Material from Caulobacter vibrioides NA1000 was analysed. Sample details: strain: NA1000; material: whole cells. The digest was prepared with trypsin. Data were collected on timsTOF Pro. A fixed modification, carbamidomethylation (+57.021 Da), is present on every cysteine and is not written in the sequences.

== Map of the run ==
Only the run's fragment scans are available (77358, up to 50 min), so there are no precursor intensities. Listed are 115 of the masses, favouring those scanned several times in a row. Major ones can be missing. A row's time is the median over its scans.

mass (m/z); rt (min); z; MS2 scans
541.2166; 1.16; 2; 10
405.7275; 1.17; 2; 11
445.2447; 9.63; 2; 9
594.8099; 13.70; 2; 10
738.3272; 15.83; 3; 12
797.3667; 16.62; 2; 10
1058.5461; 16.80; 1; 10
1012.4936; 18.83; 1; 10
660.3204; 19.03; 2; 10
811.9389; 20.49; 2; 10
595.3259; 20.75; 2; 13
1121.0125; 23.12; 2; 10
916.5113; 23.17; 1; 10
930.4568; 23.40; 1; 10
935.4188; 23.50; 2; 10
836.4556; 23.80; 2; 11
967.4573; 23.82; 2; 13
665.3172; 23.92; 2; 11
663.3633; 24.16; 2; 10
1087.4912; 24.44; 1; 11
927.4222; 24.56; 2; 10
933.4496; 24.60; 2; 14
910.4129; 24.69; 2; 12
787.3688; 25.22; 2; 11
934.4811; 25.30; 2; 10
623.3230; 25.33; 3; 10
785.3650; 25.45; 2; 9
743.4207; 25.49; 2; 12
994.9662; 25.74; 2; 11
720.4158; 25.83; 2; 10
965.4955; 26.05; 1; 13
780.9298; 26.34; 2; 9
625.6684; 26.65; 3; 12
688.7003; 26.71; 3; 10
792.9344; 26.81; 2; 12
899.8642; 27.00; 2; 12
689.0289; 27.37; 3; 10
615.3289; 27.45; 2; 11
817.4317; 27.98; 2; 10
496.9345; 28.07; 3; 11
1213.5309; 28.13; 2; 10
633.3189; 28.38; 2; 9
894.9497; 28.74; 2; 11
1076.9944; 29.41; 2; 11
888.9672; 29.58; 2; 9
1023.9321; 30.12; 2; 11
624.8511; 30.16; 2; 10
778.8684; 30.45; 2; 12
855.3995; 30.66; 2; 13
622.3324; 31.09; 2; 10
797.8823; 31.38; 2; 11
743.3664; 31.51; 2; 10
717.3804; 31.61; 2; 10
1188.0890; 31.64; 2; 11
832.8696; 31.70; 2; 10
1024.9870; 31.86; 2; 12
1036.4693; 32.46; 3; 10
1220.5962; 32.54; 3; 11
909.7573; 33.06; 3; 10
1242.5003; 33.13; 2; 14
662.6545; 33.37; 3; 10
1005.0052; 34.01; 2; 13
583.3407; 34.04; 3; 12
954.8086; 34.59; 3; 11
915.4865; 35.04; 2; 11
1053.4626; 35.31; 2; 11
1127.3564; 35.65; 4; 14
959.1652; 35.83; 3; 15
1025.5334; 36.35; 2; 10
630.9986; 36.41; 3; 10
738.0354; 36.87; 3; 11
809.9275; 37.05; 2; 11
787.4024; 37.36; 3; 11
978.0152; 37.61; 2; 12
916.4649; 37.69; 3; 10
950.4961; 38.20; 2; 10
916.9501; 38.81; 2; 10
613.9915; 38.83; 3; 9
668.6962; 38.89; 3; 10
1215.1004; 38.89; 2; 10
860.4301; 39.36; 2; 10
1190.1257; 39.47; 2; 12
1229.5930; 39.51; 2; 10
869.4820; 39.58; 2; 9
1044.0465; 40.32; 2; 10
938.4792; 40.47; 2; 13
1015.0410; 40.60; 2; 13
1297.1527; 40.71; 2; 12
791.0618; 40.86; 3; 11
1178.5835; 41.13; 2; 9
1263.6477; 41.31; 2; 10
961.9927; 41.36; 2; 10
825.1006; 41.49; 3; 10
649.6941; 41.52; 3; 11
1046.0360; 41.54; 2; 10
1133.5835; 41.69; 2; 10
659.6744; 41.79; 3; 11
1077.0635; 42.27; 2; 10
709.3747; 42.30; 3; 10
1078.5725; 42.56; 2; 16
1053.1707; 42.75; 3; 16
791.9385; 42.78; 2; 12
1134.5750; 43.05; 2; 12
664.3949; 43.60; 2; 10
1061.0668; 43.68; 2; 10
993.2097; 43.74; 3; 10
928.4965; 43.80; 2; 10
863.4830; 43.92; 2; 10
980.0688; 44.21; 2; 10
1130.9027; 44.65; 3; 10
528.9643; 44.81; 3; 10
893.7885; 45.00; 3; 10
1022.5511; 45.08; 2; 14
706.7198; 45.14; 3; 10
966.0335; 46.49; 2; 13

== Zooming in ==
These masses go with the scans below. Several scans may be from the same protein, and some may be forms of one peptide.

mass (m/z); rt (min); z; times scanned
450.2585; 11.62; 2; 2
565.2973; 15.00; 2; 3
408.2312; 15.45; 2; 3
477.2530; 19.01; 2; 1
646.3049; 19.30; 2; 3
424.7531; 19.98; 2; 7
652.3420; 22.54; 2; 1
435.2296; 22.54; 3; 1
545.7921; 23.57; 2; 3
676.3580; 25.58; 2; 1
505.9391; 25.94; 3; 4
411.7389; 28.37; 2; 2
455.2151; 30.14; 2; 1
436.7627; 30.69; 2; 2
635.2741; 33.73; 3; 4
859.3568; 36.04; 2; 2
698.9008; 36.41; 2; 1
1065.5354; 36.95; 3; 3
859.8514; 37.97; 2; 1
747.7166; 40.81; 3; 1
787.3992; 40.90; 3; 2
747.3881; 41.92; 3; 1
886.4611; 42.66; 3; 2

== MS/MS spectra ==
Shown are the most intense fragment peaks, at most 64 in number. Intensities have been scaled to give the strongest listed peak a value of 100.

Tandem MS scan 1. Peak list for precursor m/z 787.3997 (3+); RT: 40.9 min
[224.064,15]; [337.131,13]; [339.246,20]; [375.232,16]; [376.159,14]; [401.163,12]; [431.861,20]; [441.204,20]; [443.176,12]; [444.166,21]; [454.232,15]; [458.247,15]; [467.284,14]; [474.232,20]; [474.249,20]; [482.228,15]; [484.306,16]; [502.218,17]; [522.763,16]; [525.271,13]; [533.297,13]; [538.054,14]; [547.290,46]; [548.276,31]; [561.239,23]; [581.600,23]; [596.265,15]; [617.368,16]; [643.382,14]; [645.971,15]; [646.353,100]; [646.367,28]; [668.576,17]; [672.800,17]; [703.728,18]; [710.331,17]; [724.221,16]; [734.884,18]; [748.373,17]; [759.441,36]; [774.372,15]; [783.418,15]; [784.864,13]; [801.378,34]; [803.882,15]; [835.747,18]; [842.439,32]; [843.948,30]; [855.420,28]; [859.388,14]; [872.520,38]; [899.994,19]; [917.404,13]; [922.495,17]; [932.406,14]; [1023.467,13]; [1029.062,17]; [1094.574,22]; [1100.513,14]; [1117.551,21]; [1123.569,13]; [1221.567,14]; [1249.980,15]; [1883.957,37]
Top hit: LNDPSSIQGGFNSGNLLVGDISR
Est. probability: 0.90
Competing matches: -
Annotation: y6 646.35, y5 547.29, y8 872.52, y7 759.44, b8 855.42, b7-NH3 710.33, y3 375.23, b6-H2O 596.27, GGFN internal 376.16

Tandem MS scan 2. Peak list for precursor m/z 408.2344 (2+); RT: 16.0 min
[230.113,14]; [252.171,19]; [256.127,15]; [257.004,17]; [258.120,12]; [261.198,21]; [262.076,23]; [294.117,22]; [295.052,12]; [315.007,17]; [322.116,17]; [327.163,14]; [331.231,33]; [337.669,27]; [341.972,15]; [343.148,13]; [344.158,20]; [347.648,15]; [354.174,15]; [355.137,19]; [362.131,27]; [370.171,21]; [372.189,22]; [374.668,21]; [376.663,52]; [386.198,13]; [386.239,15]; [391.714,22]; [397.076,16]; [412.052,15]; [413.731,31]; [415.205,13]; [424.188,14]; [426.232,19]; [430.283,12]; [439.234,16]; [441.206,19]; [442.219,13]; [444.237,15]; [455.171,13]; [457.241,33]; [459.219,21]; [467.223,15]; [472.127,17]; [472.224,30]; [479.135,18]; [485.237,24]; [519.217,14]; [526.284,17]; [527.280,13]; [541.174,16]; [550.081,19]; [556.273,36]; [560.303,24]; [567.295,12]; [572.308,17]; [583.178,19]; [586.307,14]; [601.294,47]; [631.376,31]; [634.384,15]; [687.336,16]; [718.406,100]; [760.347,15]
Top hit: no peptide assigned

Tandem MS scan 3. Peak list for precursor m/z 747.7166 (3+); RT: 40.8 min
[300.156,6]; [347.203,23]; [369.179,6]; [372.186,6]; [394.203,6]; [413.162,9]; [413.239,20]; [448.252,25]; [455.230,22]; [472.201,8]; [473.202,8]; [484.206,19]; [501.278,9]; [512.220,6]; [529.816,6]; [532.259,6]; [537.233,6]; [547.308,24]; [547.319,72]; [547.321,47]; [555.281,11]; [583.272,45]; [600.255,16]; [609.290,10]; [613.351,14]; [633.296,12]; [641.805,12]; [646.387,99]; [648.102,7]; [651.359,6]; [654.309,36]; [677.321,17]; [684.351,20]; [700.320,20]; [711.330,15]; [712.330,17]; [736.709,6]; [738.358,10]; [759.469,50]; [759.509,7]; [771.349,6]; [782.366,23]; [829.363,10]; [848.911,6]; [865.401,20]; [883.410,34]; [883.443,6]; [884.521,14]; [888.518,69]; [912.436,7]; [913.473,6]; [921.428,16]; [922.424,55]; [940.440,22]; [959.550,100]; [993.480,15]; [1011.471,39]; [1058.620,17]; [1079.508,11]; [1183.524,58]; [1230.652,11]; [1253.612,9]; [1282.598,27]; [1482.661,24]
Top hit: APEADVAGATGAN[+0.9840]GVAELVVTATR
Est. probability: 0.90
Competing matches: -
Annotation: y9 959.55, y6 646.39, y5 547.32, y8 888.52, b14 1183.52, b11-H2O 922.42, y7 759.47, b6 583.27, b12 1011.47, b7 654.31, b10 883.41, b15 1282.60, y4 448.25, b17 1482.66, b9 782.37, y3 347.20, b11 940.44, b10-H2O 865.40, VAEL internal 413.24, b5 484.21, y10 1058.62, b8 711.33, a6 555.28, y12 1230.65, a11 912.44, VAE internal 300.16, y13 2+ 651.36, y10 2+ 529.82, b4 369.18

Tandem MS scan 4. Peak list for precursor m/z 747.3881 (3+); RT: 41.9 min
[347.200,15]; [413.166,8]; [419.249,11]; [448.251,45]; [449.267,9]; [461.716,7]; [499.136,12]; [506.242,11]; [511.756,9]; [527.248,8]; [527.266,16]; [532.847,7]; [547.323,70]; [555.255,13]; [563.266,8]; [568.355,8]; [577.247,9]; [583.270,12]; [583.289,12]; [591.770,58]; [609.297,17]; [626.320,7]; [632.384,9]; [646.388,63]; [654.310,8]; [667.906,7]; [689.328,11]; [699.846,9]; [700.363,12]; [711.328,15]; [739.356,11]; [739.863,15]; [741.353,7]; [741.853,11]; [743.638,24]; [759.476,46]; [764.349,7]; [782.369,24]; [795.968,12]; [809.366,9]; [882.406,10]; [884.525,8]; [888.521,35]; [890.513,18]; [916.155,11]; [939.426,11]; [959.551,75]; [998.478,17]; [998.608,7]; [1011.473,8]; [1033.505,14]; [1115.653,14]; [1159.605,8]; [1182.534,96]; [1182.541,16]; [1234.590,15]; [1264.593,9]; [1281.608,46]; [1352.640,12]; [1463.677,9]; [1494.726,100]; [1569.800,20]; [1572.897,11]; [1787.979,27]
Against scan 3, the neutral mass is about 0.99 Da lighter. The peaks in common include that scan's b12, y3, y4, y5, y6, y7, y8 and y9. Moved by the same mass: scan 3's b14 to 1182.54, b15 to 1281.61.
Top hit: APEADVAGATGANGVAELVVTATR
Est. probability: 0.99
Competing matches: -
Annotation: y9 959.55, y5 547.32, y6 646.39, y7 759.48, b15 1281.61, y4 448.25, y8 888.52, b9 782.37, y17-NH3 1569.80, b14 1182.54, y3 347.20, b8 711.33, y11 1115.65, b6 583.27, b16 1352.64, b17-H2O 1463.68, b15-NH3 1264.59, b12 1011.47, b7 654.31, PEAD internal 413.17, b9-H2O 764.35

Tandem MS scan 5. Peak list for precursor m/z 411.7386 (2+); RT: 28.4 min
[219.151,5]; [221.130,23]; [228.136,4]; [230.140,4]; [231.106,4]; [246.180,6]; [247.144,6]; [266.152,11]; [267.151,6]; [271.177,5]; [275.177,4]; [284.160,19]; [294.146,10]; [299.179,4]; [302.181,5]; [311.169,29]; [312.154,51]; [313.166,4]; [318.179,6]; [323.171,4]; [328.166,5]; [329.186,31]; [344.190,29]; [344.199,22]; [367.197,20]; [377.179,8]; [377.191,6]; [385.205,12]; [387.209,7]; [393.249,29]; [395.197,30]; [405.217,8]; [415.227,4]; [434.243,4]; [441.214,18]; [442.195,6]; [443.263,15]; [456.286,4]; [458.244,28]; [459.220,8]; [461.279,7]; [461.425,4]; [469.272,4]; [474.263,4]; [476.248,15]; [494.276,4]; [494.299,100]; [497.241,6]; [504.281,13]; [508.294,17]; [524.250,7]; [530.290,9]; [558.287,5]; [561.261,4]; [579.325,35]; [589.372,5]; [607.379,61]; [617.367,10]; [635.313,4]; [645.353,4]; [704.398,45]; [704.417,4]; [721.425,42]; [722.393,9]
Top hit: TNLTFVK
Est. probability: 0.99
Competing matches: -
Annotation: y4 494.30, y5 607.38, b3-NH3 312.15, y6-NH3 704.40, y6 721.43, b3 329.19, b3-H2O 311.17, y3 393.25, NLTF internal 476.25, LTFV internal 461.28, y2 246.18, FV internal 247.14, FV-CO internal 219.15, y5-H2O 589.37, NL internal 228.14

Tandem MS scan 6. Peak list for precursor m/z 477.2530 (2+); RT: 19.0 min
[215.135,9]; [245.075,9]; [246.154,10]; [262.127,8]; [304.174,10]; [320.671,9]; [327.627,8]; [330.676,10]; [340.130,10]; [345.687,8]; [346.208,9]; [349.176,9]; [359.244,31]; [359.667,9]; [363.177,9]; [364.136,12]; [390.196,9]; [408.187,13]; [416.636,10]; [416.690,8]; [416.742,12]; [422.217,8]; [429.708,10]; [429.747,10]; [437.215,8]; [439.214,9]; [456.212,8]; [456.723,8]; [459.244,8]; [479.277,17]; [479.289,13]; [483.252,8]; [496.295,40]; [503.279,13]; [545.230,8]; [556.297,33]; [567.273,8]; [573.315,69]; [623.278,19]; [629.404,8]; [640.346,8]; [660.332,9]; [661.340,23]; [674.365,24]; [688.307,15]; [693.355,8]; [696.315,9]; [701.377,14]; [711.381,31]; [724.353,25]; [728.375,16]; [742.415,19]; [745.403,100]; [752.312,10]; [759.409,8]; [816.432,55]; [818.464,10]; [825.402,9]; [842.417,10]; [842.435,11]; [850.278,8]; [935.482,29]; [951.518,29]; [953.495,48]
Top hit: HAATPMLGR
Est. probability: 0.99
Competing matches: -
Annotation: y7 745.40, y5 573.32, y8 816.43, precursor 953.50, y5-NH3 556.30, y6 674.37, y7-NH3 728.38, b8 2+ 390.20, b4-H2O 363.18, y4-NH3 459.24, b3-H2O 262.13

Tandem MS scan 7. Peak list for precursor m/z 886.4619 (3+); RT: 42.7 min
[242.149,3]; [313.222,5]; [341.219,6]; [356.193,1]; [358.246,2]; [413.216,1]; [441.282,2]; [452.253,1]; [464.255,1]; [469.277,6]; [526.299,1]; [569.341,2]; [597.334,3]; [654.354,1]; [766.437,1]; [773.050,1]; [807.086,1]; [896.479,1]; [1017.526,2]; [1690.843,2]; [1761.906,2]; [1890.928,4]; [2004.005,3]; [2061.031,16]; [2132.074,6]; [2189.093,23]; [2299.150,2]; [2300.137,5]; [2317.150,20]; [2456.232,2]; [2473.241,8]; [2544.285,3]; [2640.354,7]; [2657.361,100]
Top hit: LAGVQGAGLEAFDLAIDRPSPDMVSK
Est. probability: 0.80
Competing matches: LAGVQGAGLEAFDLAIDRPSPDM[+15.9949]VAK - 0.10
Annotation for the first candidate: precursor 2657.36, y21 2189.09, y22 2317.15, y19 2061.03, y24 2473.24, y20 2132.07, b5 469.28, b4 341.22, y22-NH3 2300.14, a4 313.22, y17 1890.93, y18 2004.01, y25 2544.29, b3 242.15, b7 597.33, y24-NH3 2456.23, a7 569.34, y16 1761.91, a5 441.28, y22-H2O 2299.15, y15 1690.84, b10 896.48, AGVQ internal 356.19, b6 526.30, b8 654.35, b5-NH3 452.25, y4 464.26

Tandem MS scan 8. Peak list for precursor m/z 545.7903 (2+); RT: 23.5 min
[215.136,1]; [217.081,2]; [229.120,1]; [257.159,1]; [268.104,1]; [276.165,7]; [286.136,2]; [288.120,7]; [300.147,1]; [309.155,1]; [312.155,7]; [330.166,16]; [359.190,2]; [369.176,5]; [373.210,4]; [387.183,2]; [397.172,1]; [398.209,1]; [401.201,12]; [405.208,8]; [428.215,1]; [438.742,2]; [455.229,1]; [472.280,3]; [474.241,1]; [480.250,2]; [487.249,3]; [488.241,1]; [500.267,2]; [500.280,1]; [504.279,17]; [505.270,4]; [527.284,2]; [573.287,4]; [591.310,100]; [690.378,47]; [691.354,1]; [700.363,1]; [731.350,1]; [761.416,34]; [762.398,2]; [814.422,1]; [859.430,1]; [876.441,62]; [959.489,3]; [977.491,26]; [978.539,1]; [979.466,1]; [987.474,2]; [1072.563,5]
Top hit: LTDAVSVETR
Est. probability: 0.99
Competing matches: -
Annotation: y5 591.31, y8 876.44, y6 690.38, y7 761.42, y9 977.49, y4 504.28, b3 330.17, b4 401.20, y3 405.21, TDA internal 288.12, y2 276.17, b3-H2O 312.16, a4 373.21, a5 472.28, y9-H2O 959.49, y4-NH3 487.25, TD internal 217.08, y9-H2O 2+ 480.25, b5 500.27, VE internal 229.12, b2 215.14

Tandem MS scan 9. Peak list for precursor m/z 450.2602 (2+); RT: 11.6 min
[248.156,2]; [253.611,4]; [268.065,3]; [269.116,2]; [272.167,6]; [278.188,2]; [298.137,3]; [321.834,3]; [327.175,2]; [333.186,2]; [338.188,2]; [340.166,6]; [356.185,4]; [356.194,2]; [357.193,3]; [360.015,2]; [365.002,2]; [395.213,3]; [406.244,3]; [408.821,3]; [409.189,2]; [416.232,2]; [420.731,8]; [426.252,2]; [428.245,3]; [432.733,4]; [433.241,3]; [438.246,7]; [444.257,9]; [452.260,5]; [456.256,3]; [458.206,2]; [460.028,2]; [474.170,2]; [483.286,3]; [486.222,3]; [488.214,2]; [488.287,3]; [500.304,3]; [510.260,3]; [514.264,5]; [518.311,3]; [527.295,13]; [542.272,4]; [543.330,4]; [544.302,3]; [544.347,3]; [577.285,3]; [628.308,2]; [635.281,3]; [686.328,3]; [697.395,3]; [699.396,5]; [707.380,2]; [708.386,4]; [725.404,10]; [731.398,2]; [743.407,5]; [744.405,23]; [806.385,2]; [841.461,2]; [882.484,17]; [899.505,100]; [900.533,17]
Top hit: RAEVAPTR
Est. probability: 0.90
Competing matches: -
Annotation: precursor 899.51, b5 527.30, b7 725.40, y4 444.26, b4-H2O 438.25, b3-NH3 340.17, y5 2+ 272.17, y7 743.41, y5 543.33, b5-NH3 510.26, b4 456.26, b3 357.19, b7-H2O 707.38, y3-NH3 356.19, y4-H2O 426.25

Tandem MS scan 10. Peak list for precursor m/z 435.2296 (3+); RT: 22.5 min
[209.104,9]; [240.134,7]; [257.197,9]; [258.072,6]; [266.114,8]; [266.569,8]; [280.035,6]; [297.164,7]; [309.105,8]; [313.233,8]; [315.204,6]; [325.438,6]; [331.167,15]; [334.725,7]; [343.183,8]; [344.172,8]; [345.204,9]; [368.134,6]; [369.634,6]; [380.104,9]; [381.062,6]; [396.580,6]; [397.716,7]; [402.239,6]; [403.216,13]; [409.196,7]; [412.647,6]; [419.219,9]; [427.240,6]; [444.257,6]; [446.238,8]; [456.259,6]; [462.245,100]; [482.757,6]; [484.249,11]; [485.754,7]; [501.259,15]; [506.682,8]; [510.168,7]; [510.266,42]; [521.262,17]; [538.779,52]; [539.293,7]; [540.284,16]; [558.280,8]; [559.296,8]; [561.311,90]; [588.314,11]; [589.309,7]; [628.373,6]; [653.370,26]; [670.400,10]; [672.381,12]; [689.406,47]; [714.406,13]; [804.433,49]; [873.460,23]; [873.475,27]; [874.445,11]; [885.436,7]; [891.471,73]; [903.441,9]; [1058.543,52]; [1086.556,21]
Top hit: GAVGGASDKVTWR
Est. probability: 0.99
Competing matches: -
Annotation: y3 462.25, y4 561.31, y7 891.47, y10 2+ 538.78, y10-H2O 1058.54, y6 804.43, y5 689.41, y9 2+ 510.27, y7-H2O 873.46, y9-H2O 2+ 501.26, y5-NH3 672.38, y7-NH3 874.45, y11 2+ 588.31, y5 2+ 345.20, y2-NH3 344.17, y7 2+ 446.24

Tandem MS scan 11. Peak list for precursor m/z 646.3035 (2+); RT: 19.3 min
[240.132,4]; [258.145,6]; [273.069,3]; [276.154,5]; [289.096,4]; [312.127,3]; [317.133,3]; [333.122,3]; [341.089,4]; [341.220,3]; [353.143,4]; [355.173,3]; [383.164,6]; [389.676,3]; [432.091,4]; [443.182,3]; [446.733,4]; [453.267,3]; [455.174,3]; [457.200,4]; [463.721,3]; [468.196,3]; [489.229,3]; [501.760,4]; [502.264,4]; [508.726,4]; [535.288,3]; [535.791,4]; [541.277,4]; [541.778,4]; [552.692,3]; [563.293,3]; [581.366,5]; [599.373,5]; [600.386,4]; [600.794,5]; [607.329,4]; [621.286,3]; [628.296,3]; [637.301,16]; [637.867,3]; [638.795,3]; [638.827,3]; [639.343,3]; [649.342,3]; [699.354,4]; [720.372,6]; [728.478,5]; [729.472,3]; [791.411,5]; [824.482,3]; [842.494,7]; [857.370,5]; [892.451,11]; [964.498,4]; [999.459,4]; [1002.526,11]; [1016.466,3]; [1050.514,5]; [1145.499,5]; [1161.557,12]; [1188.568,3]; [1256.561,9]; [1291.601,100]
Top hit: ECCDKPLLEK
Est. probability: 0.99
Competing matches: -
Annotation: precursor 1291.60, precursor-H2O 2+ 637.30, y8 1002.53, y7 842.49, y2-H2O 258.15, y5 599.37, y5-H2O 581.37, b9 1145.50, y2 276.15, y8 2+ iso1 502.26, y8 2+ 501.76, b8 2+ 508.73, PLLE internal 453.27, b8 1016.47, b7-H2O 2+ 443.18, y7-H2O 824.48

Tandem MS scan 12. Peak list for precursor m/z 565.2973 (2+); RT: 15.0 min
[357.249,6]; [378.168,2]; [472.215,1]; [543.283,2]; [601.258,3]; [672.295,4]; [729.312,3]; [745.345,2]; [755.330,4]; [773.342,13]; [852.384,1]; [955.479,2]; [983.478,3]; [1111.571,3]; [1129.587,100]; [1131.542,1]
Top hit: RGEEEATPIK
Est. probability: 0.99
Competing matches: -
Annotation: precursor 1129.59, b7 773.34, y3 357.25, b7-H2O 755.33, b6 672.30, b5 601.26, b9 983.48, y9-H2O 955.48, a7 745.35, b7-H2O 2+ 378.17, b8-H2O 852.38, b4 472.22

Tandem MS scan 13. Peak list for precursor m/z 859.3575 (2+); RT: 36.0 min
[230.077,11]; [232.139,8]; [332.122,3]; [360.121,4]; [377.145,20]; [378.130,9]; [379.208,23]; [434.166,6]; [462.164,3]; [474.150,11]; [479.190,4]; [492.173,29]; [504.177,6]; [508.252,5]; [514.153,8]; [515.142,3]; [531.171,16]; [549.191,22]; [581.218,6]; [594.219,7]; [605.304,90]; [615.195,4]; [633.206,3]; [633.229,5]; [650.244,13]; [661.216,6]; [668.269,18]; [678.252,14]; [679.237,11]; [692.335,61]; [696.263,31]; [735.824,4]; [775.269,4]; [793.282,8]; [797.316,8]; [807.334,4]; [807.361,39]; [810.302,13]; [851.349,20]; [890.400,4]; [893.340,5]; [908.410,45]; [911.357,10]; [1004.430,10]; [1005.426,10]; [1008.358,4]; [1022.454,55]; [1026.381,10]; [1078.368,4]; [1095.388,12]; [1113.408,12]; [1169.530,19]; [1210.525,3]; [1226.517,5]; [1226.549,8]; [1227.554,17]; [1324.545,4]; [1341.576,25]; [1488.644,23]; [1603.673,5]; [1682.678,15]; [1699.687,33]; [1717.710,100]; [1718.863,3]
Top hit: NDFDGFNTDSPEFGR
Est. probability: 0.99
Competing matches: -
Annotation: precursor 1717.71, y5 605.30, y6 692.34, y9 1022.45, y8 908.41, y7 807.36, b6 696.26, b4 492.17, y12 1341.58, y13 1488.64, y3 379.21, b5 549.19, b3 377.15, y10 1169.53, a6 668.27, b6-H2O 678.25, b7 810.30, b10 1113.41, b10-H2O 1095.39, b2 230.08, b6-NH3 679.24, b8 911.36, b9 1026.38, y9-NH3 1005.43, y9-H2O 1004.43, DFD internal 378.13, y2 232.14, b7-NH3 793.28, y11 1226.55, DGFN internal 434.17, y4 508.25, y14 1603.67, b8-H2O 893.34, y13-H2O 2+ 735.82, b9-H2O 1008.36, y12-NH3 1324.55, b3-NH3 360.12, y8-H2O 890.40

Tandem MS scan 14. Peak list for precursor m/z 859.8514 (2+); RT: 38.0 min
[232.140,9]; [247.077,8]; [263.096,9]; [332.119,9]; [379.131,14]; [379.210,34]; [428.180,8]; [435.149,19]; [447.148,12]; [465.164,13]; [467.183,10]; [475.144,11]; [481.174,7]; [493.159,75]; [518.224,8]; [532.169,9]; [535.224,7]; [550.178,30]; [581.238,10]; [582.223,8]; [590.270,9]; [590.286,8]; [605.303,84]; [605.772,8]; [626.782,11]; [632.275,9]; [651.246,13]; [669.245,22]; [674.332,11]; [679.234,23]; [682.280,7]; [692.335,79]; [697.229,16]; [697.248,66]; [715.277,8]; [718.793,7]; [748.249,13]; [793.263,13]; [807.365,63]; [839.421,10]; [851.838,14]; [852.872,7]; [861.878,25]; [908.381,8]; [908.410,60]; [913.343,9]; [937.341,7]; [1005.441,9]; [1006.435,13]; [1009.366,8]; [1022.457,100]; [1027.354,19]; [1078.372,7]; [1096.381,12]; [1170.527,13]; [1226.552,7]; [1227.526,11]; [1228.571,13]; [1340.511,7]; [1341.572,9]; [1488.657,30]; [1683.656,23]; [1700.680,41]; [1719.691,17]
Against scan 13, the neutral mass is about 0.99 Da heavier. Shared peaks include that scan's y5, y6, y7, y8, y9, y11, y12 and y13. Shifted by that mass: scan 13's b4 to 493.16, b5 to 550.18, b6 to 697.25, b9 to 1027.35.
Top hit: N[+0.9840]DFDGFNTDSPEFGR
Est. probability: 0.98
Competing matches: -
Annotation: y9 1022.46, y5 605.30, y6 692.34, b4 493.16, b6 697.25, y7 807.37, y8 908.41, y3 379.21, b5 550.18, y13 1488.66, b6-H2O 679.23, b9 1027.35, DFDG internal 435.15, a4 465.16, b10-H2O 1096.38, y6-H2O 674.33, b4-H2O 475.14, y9-NH3 1005.44, y12 1341.57, b5-H2O 532.17, y2 232.14, b9-H2O 1009.37, y11 1226.55, b12 1340.51

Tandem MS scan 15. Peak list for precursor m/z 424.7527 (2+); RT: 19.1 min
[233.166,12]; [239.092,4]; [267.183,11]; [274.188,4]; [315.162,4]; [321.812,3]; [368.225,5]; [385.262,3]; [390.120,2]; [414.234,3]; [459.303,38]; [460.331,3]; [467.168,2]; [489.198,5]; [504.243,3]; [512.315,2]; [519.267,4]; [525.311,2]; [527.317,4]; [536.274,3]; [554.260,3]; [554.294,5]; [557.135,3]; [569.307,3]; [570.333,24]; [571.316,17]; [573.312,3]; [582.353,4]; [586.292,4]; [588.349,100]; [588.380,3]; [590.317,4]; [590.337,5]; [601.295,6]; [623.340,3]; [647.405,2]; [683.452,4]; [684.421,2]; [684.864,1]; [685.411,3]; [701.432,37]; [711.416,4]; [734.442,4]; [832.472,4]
Top hit: FLEGKVR
Est. probability: 0.98
Competing matches: -
Annotation: y5 588.35, y4 459.30, y6 701.43, y5-H2O 570.33, y5-NH3 571.32, a2 233.17, y2 274.19, y3-NH3 385.26, EGKV internal 414.23

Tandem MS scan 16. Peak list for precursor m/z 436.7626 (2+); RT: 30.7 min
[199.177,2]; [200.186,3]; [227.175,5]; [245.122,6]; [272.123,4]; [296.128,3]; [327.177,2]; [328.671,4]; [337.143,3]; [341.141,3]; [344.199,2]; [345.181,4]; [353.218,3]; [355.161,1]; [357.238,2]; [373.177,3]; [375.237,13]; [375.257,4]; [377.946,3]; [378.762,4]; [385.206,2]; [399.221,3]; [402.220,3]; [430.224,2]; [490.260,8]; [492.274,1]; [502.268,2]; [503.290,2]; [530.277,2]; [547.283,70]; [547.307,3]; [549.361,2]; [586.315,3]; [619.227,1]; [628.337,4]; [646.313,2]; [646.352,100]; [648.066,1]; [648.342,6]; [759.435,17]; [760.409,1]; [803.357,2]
Against scan 1, the neutral mass is about 1487.67 Da lighter. Recurring here: that scan's y3, y5, y6 and y7.
Top hit: LLVGDISR
Est. probability: 0.99
Competing matches: -
Annotation: y6 646.35, y5 547.28, y7 759.44, y3 375.24, y4 490.26, y2-NH3 245.12, b2 227.18, y6-H2O 628.34, VGD internal 272.12, LVGD internal 385.21

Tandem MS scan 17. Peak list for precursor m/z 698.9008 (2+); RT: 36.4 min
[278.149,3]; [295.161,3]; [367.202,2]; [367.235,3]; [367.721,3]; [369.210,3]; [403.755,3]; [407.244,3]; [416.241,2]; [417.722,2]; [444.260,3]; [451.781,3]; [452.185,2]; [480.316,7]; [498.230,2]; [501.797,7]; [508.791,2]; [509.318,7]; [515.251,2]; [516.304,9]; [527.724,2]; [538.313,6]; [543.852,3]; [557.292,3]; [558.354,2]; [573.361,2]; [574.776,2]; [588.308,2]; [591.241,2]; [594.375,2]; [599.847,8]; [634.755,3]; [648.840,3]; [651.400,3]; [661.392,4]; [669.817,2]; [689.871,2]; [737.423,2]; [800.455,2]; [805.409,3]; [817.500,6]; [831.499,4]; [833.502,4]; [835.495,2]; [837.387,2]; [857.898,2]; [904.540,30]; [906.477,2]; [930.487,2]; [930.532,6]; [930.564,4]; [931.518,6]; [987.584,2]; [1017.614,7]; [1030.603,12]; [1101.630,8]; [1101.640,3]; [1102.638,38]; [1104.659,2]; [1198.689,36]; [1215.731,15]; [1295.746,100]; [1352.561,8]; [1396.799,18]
Top hit: TPPAVNRPVVALY
Est. probability: 0.99
Competing matches: -
Annotation: y12 1295.75, b11 1102.64, y11 1198.69, precursor 1396.80, b12 1215.73, y9 1030.60, b10 2+ 516.30, y11 2+ 599.85, PVVAL internal 480.32, y8 931.52, y7 817.50, PAVNR internal 538.31, y6 661.39, b3-H2O 278.15, y2 295.16, y10 1101.64, PVVA internal 367.24, b4 367.20, y7-NH3 800.46

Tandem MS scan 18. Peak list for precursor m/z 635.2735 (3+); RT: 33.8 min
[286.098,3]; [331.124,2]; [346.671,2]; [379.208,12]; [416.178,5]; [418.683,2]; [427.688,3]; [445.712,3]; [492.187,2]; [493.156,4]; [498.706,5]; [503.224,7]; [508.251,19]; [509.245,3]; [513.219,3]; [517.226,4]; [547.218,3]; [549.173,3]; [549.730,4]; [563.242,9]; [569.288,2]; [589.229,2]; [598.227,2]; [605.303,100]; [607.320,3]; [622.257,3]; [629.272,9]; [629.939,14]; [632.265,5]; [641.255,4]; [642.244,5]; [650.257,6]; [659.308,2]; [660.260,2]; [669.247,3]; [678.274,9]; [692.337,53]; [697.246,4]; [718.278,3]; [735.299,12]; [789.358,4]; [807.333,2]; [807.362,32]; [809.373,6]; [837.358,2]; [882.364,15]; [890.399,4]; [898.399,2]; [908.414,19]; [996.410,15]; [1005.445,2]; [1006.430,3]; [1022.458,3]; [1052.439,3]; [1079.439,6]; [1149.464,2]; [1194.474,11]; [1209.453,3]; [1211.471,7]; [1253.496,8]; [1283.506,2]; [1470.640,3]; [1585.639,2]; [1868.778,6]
Relative to scan 14, this peptide measures about 185.11 Da heavier. The peaks in common include scan 14's y3, y5, y6, y7, y8 and y9. Shifted by that mass: that scan's b4 to 678.27 (b6 here), b5 to 735.30 (b7 here), b6 to 882.36 (b8 here).
Top hit: GKN[+0.9840]DFDGFNTDSPEFGR
Est. probability: 0.95
Competing matches: -
Annotation: y5 605.30, y6 692.34, y7 807.36, y8 908.41, y4 508.25, b9 996.41, b8 882.36, y3 379.21, b7 735.30, b11-H2O 1194.47, precursor-H2O 3+ 629.27, b5 563.24, b6 678.27, y9-NH3 2+ 503.22, b10-H2O 1079.44, b12 2+ 650.26, b9 2+ 498.71, b4 416.18, b12-H2O 2+ 641.26, y7-H2O 789.36, N[+0.9840]DFD internal 493.16, y8-H2O 890.40, y13-H2O 1470.64, y9 1022.46, y6 2+ 346.67, b6-NH3 2+ 331.12, b6-H2O 660.26, y14-H2O 1585.64, b11-NH3 2+ 598.23

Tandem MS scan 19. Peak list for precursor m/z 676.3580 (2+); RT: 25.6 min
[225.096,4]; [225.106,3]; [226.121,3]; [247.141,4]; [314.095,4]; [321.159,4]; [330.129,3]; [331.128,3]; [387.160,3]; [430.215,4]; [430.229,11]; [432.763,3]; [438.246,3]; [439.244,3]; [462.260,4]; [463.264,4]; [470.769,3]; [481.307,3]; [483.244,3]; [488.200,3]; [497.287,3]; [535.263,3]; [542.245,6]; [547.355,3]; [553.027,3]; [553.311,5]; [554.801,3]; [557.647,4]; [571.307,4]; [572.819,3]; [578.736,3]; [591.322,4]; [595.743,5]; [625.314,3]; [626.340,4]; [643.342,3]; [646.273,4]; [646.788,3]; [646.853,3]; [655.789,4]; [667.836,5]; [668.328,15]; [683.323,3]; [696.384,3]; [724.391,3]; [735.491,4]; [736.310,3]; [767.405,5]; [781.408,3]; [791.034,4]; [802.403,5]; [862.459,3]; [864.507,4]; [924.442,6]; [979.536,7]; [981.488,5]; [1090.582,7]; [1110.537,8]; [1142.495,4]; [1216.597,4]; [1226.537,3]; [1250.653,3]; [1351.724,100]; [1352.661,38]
Top hit: KLEEAGYVSIDK
Est. probability: 0.90
Competing matches: -
Annotation: y10 1110.54, b10 1090.58, precursor-NH3 2+ 667.84, y9 981.49, b5 571.31, y4 462.26, b4-NH3 483.24, y7 781.41, y6 724.39

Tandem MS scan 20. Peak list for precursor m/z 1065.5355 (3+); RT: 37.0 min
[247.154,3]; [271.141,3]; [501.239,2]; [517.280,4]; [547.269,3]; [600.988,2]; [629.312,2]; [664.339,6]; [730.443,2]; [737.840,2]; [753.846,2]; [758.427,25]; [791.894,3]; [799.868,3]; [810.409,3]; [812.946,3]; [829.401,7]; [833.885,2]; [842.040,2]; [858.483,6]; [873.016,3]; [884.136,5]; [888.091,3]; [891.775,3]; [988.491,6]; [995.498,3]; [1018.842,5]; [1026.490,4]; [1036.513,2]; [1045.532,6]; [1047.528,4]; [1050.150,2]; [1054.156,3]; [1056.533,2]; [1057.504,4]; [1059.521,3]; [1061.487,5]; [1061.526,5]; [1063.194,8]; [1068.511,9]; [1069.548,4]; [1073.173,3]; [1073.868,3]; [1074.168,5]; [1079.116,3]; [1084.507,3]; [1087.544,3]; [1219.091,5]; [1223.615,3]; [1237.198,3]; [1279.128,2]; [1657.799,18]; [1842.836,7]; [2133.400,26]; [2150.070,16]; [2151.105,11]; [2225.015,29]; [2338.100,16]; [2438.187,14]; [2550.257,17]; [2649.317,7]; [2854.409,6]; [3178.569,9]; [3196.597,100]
Top hit: AAAQGFVLVINNRPDGEDPGQPSSASVEAAAR
Est. probability: 0.90
Competing matches: -
Annotation: y22 2225.02, b8 758.43, y25 2550.26, b21 2150.07, y23 2338.10, y26 2649.32, y11 1045.53, y14 2+ 664.34, y24 2+ 1219.09, y5 517.28, AAQ internal 271.14, precursor-H2O 3+ 1059.52

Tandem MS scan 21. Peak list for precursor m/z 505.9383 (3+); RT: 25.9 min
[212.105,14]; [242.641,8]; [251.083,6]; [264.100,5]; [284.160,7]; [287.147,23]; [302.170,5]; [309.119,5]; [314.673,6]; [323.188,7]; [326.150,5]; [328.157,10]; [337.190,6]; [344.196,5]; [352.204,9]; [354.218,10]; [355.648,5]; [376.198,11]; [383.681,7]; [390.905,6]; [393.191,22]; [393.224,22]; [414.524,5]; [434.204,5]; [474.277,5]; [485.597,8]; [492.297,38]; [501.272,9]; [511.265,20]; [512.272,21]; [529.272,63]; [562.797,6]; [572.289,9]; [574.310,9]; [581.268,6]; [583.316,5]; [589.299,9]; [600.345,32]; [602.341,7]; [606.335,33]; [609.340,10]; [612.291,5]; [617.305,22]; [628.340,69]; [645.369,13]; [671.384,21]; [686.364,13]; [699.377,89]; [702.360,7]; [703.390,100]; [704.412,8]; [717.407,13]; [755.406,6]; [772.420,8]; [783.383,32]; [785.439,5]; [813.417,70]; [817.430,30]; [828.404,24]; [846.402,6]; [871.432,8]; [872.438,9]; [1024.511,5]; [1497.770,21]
Top hit: TRSPSVANPNVAFR
Est. probability: 0.99
Competing matches: -
Annotation: y6 703.39, b7 699.38, b8 813.42, b6 628.34, b5 529.27, y4 492.30, y5 606.34, a6 600.35, y7 817.43, y3 393.22, a7 671.38, b5-H2O 511.27, y6-NH3 686.36, y3-NH3 376.20, b3-NH3 328.16, y5-NH3 589.30, y8-NH3 iso1 872.44, y8-NH3 871.43, PSV internal 284.16, b6 2+ 314.67, b10 1024.51

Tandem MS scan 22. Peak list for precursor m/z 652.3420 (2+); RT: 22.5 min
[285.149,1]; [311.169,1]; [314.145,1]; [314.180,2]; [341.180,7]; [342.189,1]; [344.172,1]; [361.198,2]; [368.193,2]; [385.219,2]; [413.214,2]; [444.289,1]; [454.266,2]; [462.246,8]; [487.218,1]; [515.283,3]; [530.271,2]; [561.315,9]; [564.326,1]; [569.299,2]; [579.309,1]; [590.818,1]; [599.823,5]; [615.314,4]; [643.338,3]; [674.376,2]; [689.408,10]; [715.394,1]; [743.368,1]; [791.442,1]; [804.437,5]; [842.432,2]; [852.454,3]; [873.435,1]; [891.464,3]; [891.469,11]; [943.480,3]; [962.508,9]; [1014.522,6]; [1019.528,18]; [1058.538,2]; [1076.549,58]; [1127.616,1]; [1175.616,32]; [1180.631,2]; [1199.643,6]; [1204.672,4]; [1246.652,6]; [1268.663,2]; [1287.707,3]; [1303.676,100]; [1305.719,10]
Same neutral mass as scan 10, at another charge and at about the same time. Recurring here: scan 10's y3, y4, y5, y6 and y7.
Top hit: GAVGGASDKVTWR
Est. probability: 0.99
Competing matches: -
Annotation: precursor 1303.68, y10 1076.55, y11 1175.62, y9 1019.53, y7 891.47, y5 689.41, y8 962.51, y4 561.32, y3 462.25, y12 1246.65, y6 804.44, y12-NH3 2+ 615.31, precursor-H2O 2+ 643.34, b11 943.48, y2 361.20, a6 385.22, b10 842.43, b6 413.21, y10-H2O 1058.54, b9 743.37, y11-H2O 2+ 579.31, y2-NH3 344.17

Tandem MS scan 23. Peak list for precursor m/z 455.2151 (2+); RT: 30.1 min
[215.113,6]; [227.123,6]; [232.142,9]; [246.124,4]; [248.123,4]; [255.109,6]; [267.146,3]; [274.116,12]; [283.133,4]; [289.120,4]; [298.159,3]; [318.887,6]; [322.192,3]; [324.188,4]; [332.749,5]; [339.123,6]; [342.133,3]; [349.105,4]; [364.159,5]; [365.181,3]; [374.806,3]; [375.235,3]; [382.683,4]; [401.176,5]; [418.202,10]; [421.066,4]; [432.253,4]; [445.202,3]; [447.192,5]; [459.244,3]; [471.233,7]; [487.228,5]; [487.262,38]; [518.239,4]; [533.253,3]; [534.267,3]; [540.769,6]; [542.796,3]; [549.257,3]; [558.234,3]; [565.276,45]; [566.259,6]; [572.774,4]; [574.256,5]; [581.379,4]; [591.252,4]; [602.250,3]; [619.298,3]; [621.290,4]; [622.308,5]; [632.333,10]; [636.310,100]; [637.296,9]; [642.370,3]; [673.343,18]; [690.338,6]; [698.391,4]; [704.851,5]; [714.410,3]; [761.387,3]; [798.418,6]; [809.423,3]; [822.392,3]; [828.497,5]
Top hit: SWAFADGR
Est. probability: 0.99
Competing matches: -
Annotation: y6 636.31, y5 565.28, b2 274.12, y4 418.20, y2 232.14, y2-NH3 215.11, y4-NH3 401.18, a2 246.12, y7 822.39

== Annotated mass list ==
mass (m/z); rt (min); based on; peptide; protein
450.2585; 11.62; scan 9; RAEVAPTR; ctaG
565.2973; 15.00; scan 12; RGEEEATPIK; secF
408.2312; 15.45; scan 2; unlabelled; -
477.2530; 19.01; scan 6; HAATPMLGR; 3-carboxy-cis,cis-muconate cycloisomerase (A0A0H3CC92)
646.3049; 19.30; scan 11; ECCDKPLLEK; ALB of Bos taurus, a contaminant
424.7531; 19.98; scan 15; FLEGKVR; Vitamin B12 receptor (A0A0H3C7I0)
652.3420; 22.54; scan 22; GAVGGASDKVTWR; Vitamin B12 receptor (A0A0H3C7I0)
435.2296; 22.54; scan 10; GAVGGASDKVTWR; Vitamin B12 receptor (A0A0H3C7I0)
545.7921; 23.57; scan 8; LTDAVSVETR; Vitamin B12 receptor (A0A0H3C7I0)
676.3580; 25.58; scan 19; KLEEAGYVSIDK; MarR/EmrR family transcriptional regulator (A0A0H3CBP9)
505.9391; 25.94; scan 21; TRSPSVANPNVAFR; Vitamin B12 receptor (A0A0H3C7I0)
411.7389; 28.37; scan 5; TNLTFVK; secF
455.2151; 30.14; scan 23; SWAFADGR; Alpha/beta hydrolase family protein (A0A0H3CD12)
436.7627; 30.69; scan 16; LLVGDISR; Vitamin B12 receptor (A0A0H3C7I0)
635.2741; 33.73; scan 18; GKN[+0.9840]DFDGFNTDSPEFGR; Vitamin B12 receptor (A0A0H3C7I0)
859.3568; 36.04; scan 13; NDFDGFNTDSPEFGR; Vitamin B12 receptor (A0A0H3C7I0)
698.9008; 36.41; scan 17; TPPAVNRPVVALY; Nicotinate-nucleotide--dimethylbenzimidazole phosphoribosyltransferase (A0A0H3C745)
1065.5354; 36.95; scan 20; AAAQGFVLVINNRPDGEDPGQPSSASVEAAAR; Phosphatase (A0A0H3C6T6)
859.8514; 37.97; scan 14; N[+0.9840]DFDGFNTDSPEFGR; Vitamin B12 receptor (A0A0H3C7I0)
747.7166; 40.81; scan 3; APEADVAGATGAN[+0.9840]GVAELVVTATR; Vitamin B12 receptor (A0A0H3C7I0)
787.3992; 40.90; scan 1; LNDPSSIQGGFNSGNLLVGDISR; Vitamin B12 receptor (A0A0H3C7I0)
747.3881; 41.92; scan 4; APEADVAGATGANGVAELVVTATR; Vitamin B12 receptor (A0A0H3C7I0)
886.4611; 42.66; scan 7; LAGVQGAGLEAFDLAIDRPSPDMVSK (uncertain); Nicotinate-nucleotide--dimethylbenzimidazole phosphoribosyltransferase (A0A0H3C745), if the peptide is right

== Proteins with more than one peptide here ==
- Scans 1, 3, 4, 8, 10, 13, 14, 15, 16, 18, 21 and 22: 9 peptides of Vitamin B12 receptor (CCNA_01826, A0A0H3C7I0). These scans cover residues 27-50, 121-143, 193-205, 241-250, 256-272, 354-367 and 464-470 of its 650 residues.
- Scans 5 and 12: 2 peptides of Protein-export membrane protein SecF (secF, A0A0H3C9F6). These scans cover residues 17-23 and 305-314 of its 321 residues.